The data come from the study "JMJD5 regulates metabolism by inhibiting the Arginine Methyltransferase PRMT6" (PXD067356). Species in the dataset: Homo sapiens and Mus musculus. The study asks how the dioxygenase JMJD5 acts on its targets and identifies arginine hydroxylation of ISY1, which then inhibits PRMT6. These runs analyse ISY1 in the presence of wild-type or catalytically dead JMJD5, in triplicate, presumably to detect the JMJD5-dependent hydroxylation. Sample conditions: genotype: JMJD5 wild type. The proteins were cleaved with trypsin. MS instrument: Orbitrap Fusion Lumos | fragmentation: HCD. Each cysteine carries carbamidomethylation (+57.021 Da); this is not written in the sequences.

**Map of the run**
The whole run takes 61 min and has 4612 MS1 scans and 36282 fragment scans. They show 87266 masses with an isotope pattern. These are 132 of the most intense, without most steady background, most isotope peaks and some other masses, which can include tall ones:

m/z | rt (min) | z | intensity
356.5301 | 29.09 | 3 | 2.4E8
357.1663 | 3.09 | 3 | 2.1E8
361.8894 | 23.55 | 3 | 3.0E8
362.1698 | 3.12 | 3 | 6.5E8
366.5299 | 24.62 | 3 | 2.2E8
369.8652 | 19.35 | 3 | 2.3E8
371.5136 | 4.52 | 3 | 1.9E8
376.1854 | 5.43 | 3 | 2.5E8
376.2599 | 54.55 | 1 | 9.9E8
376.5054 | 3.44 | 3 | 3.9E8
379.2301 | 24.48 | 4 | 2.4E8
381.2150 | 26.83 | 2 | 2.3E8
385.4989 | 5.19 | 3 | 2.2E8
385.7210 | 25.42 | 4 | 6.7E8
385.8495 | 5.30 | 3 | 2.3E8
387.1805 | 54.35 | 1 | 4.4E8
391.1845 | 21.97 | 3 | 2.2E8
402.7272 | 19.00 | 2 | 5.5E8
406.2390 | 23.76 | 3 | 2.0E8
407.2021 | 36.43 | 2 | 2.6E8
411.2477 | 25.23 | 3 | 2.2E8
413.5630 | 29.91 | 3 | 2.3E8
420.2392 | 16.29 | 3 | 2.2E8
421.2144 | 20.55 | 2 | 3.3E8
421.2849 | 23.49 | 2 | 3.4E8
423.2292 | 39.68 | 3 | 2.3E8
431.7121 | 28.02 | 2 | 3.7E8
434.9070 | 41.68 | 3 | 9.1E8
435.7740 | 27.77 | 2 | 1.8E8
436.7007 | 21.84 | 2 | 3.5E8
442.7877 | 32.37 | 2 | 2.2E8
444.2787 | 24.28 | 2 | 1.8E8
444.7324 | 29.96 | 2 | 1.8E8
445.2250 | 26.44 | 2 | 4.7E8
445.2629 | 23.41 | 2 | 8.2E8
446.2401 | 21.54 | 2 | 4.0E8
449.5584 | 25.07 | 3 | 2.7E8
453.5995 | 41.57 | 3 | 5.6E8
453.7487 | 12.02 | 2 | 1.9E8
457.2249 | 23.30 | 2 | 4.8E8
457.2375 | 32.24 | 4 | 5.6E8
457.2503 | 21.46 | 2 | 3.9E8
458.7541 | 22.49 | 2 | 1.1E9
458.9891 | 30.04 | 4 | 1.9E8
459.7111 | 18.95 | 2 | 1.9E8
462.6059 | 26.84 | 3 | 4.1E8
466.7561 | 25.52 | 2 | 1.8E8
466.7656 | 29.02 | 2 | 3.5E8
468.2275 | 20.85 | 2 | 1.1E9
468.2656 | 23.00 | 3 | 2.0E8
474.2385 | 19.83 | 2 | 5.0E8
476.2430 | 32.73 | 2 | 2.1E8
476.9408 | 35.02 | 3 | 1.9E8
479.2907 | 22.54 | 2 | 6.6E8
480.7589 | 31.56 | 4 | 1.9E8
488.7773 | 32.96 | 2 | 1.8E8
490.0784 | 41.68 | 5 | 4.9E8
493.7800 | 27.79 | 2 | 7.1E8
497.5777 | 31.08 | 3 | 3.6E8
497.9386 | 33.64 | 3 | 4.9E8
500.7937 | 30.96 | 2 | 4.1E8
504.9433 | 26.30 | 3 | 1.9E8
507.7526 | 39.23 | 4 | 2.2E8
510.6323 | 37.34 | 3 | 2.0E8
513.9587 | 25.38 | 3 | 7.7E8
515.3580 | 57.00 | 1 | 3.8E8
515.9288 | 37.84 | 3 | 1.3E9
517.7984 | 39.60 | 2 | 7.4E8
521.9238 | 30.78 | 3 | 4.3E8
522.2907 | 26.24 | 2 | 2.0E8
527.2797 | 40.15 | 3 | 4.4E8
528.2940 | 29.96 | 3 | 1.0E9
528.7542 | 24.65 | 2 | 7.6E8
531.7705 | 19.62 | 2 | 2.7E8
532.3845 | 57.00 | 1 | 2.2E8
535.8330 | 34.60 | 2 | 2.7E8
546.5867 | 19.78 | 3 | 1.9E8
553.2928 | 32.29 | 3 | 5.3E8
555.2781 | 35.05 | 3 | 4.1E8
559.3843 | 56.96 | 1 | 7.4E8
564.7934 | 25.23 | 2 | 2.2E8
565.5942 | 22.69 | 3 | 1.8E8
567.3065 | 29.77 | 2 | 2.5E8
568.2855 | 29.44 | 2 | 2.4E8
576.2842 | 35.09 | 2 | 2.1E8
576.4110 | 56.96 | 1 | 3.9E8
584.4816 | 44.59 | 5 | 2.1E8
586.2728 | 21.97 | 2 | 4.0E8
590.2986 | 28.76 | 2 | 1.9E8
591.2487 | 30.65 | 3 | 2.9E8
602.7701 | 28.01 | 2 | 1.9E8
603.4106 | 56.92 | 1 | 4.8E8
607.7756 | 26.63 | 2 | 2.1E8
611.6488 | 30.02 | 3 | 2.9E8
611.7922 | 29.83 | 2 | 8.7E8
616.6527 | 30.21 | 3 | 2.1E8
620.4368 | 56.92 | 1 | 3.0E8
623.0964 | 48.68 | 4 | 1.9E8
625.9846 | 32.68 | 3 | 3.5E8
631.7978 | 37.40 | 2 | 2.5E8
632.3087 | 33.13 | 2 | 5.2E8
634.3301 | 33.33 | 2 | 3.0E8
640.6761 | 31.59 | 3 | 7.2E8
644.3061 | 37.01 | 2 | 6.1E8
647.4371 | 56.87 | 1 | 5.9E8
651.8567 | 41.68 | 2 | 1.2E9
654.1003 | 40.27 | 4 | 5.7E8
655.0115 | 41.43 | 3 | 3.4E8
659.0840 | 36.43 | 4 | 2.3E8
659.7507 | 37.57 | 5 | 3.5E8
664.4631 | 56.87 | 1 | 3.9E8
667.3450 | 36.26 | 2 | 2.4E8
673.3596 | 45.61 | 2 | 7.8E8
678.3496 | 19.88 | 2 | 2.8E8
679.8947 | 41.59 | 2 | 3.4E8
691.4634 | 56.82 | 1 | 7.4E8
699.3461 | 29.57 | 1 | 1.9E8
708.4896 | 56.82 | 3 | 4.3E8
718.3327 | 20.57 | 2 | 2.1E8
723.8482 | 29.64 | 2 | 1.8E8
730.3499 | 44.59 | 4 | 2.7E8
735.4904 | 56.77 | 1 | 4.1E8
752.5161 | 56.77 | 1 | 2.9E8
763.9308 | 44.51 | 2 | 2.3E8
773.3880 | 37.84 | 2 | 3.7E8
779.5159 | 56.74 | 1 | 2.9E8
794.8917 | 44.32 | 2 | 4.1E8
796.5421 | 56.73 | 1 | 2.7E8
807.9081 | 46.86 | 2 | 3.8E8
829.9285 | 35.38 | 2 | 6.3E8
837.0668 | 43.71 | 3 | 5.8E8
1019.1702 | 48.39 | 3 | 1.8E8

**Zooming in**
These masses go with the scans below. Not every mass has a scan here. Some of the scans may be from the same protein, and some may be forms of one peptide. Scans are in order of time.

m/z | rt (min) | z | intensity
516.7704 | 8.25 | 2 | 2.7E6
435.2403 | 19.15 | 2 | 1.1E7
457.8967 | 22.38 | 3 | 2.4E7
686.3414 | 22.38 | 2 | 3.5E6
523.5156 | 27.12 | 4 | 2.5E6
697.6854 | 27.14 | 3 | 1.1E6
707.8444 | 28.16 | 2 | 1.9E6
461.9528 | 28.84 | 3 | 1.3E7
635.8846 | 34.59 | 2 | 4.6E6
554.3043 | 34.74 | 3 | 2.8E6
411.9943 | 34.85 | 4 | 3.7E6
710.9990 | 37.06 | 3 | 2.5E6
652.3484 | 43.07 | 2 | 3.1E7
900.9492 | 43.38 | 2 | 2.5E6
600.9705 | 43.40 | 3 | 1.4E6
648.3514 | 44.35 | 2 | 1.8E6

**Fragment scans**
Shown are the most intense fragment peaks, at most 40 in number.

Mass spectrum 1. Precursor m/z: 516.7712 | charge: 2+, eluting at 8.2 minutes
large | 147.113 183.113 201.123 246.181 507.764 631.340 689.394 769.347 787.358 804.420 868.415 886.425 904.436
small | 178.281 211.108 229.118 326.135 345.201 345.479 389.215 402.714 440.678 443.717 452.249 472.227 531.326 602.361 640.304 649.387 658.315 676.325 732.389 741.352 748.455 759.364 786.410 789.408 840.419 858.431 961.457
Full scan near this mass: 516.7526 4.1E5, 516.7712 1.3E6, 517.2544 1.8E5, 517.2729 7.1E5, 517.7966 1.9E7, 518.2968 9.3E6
Match: EVDSAREVK, probability 99%
Fragment matches: [(147.113, "y1"), (201.123, "a2"), (211.108, "b2-H2O"), (229.118, "b2"), (246.181, "y2"), (326.135, "b3-H2O"), (345.201, "y6^2"), (402.714, "y7^2"), (443.717, "b8^2"), (452.249, "y8^2"), (507.764, "precursor-H2O^2"), (531.326, "y4"), (602.361, "y5"), (640.304, "b6-H2O"), (658.315, "b6"), (689.394, "y6"), (759.364, "a7"), (769.347, "b7-H2O"), (786.410, "y7-H2O"), (787.358, "b7"), (804.420, "y7"), (858.431, "a8"), (868.415, "b8-H2O"), (886.425, "b8")]

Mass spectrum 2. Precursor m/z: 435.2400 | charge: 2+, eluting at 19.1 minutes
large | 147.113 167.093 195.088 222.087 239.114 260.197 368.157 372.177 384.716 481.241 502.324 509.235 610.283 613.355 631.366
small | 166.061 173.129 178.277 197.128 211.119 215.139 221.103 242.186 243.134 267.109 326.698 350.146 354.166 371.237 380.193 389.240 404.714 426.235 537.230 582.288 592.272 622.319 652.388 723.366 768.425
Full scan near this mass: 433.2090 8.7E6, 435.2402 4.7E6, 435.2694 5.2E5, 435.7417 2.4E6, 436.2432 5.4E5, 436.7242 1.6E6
Match: THEIEIK, probability 99%
Fragment matches: [(147.113, "y1"), (211.119, "a2"), (215.139, "int(EI-CO)"), (221.103, "b2-H2O"), (239.114, "b2"), (242.186, "y2-H2O"), (243.134, "int(EI)"), (260.197, "y2"), (267.109, "int(HE)"), (350.146, "b3-H2O"), (354.166, "int(EIE-H2O)"), (368.157, "b3"), (372.177, "int(EIE)"), (380.193, "int(HEI)"), (384.716, "y6^2"), (389.240, "y3"), (426.235, "precursor-H2O^2"), (481.241, "b4"), (502.324, "y4"), (509.235, "int(HEIE)"), (582.288, "a5"), (592.272, "b5-H2O"), (610.283, "b5"), (613.355, "y5-H2O"), (631.366, "y5"), (723.366, "b6"), (768.425, "y6")]

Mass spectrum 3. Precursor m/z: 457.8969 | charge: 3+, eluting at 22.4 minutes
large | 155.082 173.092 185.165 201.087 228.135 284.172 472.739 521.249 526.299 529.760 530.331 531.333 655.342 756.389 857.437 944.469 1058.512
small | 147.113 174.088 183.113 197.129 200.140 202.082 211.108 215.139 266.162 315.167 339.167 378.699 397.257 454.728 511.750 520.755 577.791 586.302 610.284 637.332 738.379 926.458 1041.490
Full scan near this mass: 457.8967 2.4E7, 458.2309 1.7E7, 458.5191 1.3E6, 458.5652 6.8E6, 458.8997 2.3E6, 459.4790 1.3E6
Match: AELNSTTEELHK, probability 99%
Fragment matches: [(147.113, "y1"), (173.092, "a2"), (174.088, "int(NS-CO)"), (200.140, "int(LN-CO)"), (201.087, "b2"), (202.082, "int(NS)"), (228.135, "int(LN)"), (266.162, "y2-H2O"), (284.172, "y2"), (315.167, "int(LNS)"), (378.699, "y6^2"), (397.257, "y3"), (472.739, "y8^2"), (520.755, "y9-H2O^2"), (521.249, "y9-NH3^2"), (526.299, "y4"), (529.760, "y9^2"), (577.791, "y10-NH3^2"), (586.302, "y10^2"), (637.332, "y5-H2O"), (655.342, "y5"), (738.379, "y6-H2O"), (756.389, "y6"), (857.437, "y7"), (926.458, "y8-H2O"), (944.469, "y8"), (1041.490, "y9-NH3"), (1058.512, "y9")]

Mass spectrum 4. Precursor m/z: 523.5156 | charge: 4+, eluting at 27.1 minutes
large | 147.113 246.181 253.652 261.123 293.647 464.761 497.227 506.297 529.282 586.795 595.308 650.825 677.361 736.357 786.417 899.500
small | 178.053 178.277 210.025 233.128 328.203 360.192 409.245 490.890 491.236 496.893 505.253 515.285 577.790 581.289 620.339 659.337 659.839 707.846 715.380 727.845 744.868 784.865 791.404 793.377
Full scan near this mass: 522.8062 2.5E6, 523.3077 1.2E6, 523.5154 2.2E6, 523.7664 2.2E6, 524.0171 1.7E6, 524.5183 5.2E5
Match: RQTLRLCEDQNGNPYVK, probability 99%
Fragment matches: [(147.113, "y1"), (233.128, "int(PY-CO)"), (246.181, "y2"), (253.652, "y4^2"), (261.123, "int(PY)"), (328.203, "b5^2"), (360.192, "int(PYV)"), (409.245, "y3"), (464.761, "b7^2"), (491.236, "b12^3"), (506.297, "y4"), (529.282, "b8^2"), (577.790, "b9-H2O^2"), (586.795, "b9^2"), (620.339, "y5"), (650.825, "b10^2"), (677.361, "y6"), (707.846, "b11^2"), (727.845, "b12-NH3^2"), (736.357, "b12^2"), (784.865, "b13-NH3^2"), (791.404, "y7"), (793.377, "b13^2")]

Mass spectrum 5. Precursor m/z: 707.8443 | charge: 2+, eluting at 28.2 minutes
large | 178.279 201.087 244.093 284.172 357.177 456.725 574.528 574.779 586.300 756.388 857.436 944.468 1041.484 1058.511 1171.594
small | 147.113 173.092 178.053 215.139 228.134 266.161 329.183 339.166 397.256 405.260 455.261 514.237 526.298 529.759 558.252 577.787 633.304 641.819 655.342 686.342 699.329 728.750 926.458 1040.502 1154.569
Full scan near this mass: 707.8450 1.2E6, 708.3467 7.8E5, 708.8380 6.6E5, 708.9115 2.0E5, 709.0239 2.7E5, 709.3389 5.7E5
Relative to scan 3, this peptide measures about 43.01 Da heavier. Recurring here: scan 3's y4, y5, y6, y7, y8, y9, y9^2 and y10^2. Shifted by that mass: scan 3's b2 to 244.093.
Match: [+43.0058]-AELNSTTEELHK, probability 90%
Fragment matches: [(147.113, "y1"), (228.134, "int(LN)"), (244.093, "b2"), (266.161, "y2-H2O"), (284.172, "y2"), (329.183, "a3"), (339.166, "b3-H2O"), (357.177, "b3"), (397.256, "y3"), (526.298, "y4"), (529.759, "y9^2"), (558.252, "b5"), (577.787, "y10-NH3^2"), (586.300, "y10^2"), (641.819, "y11-H2O^2"), (655.342, "y5"), (699.329, "precursor-NH3^2"), (756.388, "y6"), (857.436, "y7"), (926.458, "y8-H2O"), (944.468, "y8"), (1040.502, "y9-H2O"), (1041.484, "y9-NH3"), (1058.511, "y9"), (1154.569, "y10-NH3"), (1171.594, "y10")]

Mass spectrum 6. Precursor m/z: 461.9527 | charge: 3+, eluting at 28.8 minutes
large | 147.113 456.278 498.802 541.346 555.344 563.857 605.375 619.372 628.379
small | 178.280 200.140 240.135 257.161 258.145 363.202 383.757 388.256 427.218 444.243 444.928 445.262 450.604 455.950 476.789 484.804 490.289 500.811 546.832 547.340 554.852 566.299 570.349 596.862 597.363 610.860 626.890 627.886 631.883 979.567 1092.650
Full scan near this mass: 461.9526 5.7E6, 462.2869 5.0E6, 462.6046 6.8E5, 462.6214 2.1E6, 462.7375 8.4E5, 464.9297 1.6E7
Match: NIRLLRTELQK, probability 99%
Fragment matches: [(147.113, "y1"), (200.140, "a2"), (257.161, "y2-H2O"), (258.145, "y2-NH3"), (383.757, "b6^2"), (388.256, "y3"), (455.950, "precursor-H2O^3"), (456.278, "precursor-NH3^3"), (490.289, "b8-NH3^2"), (498.802, "b8^2"), (500.811, "y8^2"), (546.832, "b9-NH3^2"), (555.344, "b9^2"), (570.349, "y9-NH3^2"), (610.860, "b10-NH3^2"), (619.372, "b10^2"), (626.890, "y10-NH3^2"), (979.567, "b8-NH3"), (1092.650, "b9-NH3")]

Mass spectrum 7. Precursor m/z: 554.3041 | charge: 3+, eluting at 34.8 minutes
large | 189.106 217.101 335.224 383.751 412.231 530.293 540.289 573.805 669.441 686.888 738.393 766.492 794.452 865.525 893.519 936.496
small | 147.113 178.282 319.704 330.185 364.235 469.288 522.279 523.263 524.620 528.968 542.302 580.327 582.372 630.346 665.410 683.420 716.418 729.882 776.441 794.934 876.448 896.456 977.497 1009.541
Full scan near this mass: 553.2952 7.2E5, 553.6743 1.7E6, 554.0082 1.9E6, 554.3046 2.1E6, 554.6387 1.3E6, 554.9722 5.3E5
Match: LRQALTTCDDILIK at M+1, probability 80%; alternatively another sequence or form, probability 20%
Fragment matches: [(147.113, "y1"), (469.288, "b4"), (582.372, "b5"), (665.410, "b6-H2O"), (683.420, "b6"), (716.418, "y6"), (876.448, "y7"), (977.497, "y8")]

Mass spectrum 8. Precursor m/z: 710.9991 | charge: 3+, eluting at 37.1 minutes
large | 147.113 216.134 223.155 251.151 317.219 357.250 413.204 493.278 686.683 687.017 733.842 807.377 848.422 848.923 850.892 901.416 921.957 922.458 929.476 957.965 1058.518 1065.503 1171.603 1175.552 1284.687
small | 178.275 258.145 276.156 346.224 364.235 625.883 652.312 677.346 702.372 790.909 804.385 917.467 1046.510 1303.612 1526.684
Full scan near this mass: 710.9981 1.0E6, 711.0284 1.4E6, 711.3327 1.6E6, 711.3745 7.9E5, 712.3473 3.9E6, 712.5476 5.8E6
Match: ESLTSFYQEEIQERDEK, probability 99%
Fragment matches: [(147.113, "y1"), (258.145, "y2-H2O"), (276.156, "y2"), (413.204, "b4-H2O"), (652.312, "y10^2"), (733.842, "y11^2"), (804.385, "y6"), (807.377, "y12^2"), (850.892, "y13^2"), (901.416, "y14^2"), (917.467, "y7"), (957.965, "y15^2"), (1046.510, "y8"), (1175.552, "y9"), (1303.612, "y10")]

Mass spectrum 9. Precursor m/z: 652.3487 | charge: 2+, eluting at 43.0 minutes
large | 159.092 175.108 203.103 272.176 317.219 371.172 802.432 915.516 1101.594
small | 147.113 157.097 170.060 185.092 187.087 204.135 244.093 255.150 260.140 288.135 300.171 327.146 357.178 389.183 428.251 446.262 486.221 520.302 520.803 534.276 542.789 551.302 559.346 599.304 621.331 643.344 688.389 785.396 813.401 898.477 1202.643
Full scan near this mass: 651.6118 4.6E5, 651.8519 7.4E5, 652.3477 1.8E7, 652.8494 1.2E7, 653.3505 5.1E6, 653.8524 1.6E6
Match: TTWINELELGK, probability 99%
Fragment matches: [(147.113, "y1"), (159.092, "W immonium"), (175.108, "a2"), (185.092, "b2-H2O"), (203.103, "b2"), (204.135, "y2"), (244.093, "int(NE)"), (260.140, "int(TW-CO)"), (272.176, "int(WI-CO)"), (288.135, "int(TW)"), (300.171, "int(WI)"), (317.219, "y3"), (357.178, "int(INE)"), (371.172, "b3-H2O"), (389.183, "b3"), (428.251, "y4-H2O"), (446.262, "y4"), (486.221, "int(NELE)"), (542.789, "y9-NH3^2"), (551.302, "y9^2"), (559.346, "y5"), (643.344, "precursor-H2O^2"), (688.389, "y6"), (802.432, "y7"), (915.516, "y8"), (1101.594, "y9"), (1202.643, "y10")]

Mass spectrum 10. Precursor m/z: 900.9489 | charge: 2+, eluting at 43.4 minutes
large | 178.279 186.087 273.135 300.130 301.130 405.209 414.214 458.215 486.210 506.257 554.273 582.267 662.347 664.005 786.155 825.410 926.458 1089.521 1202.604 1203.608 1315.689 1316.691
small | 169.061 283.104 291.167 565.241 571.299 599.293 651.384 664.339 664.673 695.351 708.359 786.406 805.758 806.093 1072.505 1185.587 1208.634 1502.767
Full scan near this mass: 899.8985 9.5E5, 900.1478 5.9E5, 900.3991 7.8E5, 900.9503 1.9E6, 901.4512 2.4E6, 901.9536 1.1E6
Match: GQNWLIYTYGVTNSGK, probability 99%
Fragment matches: [(169.061, "b2-NH3"), (186.087, "b2"), (273.135, "int(NW-CO)"), (283.104, "b3-NH3"), (291.167, "y3"), (300.130, "b3"), (301.130, "int(NW)"), (405.209, "y4"), (414.214, "int(NWL)"), (458.215, "a4"), (486.210, "b4"), (506.257, "y5"), (571.299, "a5"), (582.267, "b5-NH3"), (599.293, "b5"), (662.347, "y7"), (695.351, "b6-NH3"), (825.410, "y8"), (926.458, "y9"), (1089.521, "y10"), (1185.587, "y11-NH3"), (1202.604, "y11"), (1203.608, "y11 M+1"), (1315.689, "y12"), (1316.691, "y12 M+1")]

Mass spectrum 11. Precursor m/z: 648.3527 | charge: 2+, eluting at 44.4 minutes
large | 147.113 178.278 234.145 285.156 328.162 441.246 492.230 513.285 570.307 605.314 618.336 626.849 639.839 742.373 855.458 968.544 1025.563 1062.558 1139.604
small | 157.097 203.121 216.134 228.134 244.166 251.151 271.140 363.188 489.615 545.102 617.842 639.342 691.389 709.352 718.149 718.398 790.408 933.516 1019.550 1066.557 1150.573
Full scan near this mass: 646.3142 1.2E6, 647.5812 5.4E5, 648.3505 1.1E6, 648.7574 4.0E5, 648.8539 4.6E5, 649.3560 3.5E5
Match: [+43.0058]-LNGILHIEESK, probability 90%
Fragment matches: [(147.113, "y1"), (157.097, "b1"), (216.134, "y2-H2O"), (234.145, "y2"), (251.151, "int(LH)"), (271.140, "b2"), (285.156, "int(NGI)"), (328.162, "b3"), (363.188, "y3"), (441.246, "b4"), (492.230, "y4"), (513.285, "y9^2"), (570.307, "y10^2"), (605.314, "y5"), (639.342, "precursor-H2O^2"), (639.839, "precursor-NH3^2"), (691.389, "b6"), (742.373, "y6"), (855.458, "y7"), (933.516, "b8"), (968.544, "y8"), (1025.563, "y9"), (1062.558, "b9"), (1139.604, "y10")]

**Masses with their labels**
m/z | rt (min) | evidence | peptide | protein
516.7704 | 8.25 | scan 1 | EVDSAREVK | BRIP1
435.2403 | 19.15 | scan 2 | THEIEIK | BRIP1
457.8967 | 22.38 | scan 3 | AELNSTTEELHK | KIF20A
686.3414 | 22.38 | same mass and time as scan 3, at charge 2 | AELNSTTEELHK | KIF20A
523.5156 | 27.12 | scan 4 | RQTLRLCEDQNGNPYVK | KIF20A
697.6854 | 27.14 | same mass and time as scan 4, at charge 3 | RQTLRLCEDQNGNPYVK | KIF20A
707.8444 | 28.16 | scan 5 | [+43.0058]-AELNSTTEELHK | KIF20A
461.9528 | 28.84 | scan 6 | NIRLLRTELQK | KIF20A
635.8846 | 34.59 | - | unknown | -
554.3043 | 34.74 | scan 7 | LRQALTTCDDILIK at M+1 (uncertain) | KIF20A, if the peptide is right
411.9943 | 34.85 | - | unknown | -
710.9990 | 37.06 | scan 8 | ESLTSFYQEEIQERDEK | KIF20A
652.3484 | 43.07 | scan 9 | TTWINELELGK | BRIP1
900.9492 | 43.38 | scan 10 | GQNWLIYTYGVTNSGK | KIF20A
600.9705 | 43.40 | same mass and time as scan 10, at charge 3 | GQNWLIYTYGVTNSGK | KIF20A
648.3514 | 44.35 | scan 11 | [+43.0058]-LNGILHIEESK | BRIP1

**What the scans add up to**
- Scans 1, 2, 9 and 11: 4 peptides of Fanconi anemia group J protein (BRIP1, Q9BX63). These scans cover residues 1178-1186, 1195-1205 and 1215-1232 of its 1249 residues.
- Scans 3, 4, 5, 6, 8 and 10: 5 peptides of Kinesin-like protein KIF20A (KIF20A, O95235). These scans cover residues 151-166, 326-342, 631-647, 701-712 and 740-750 of its 890 residues. Scan 7 may belong here too.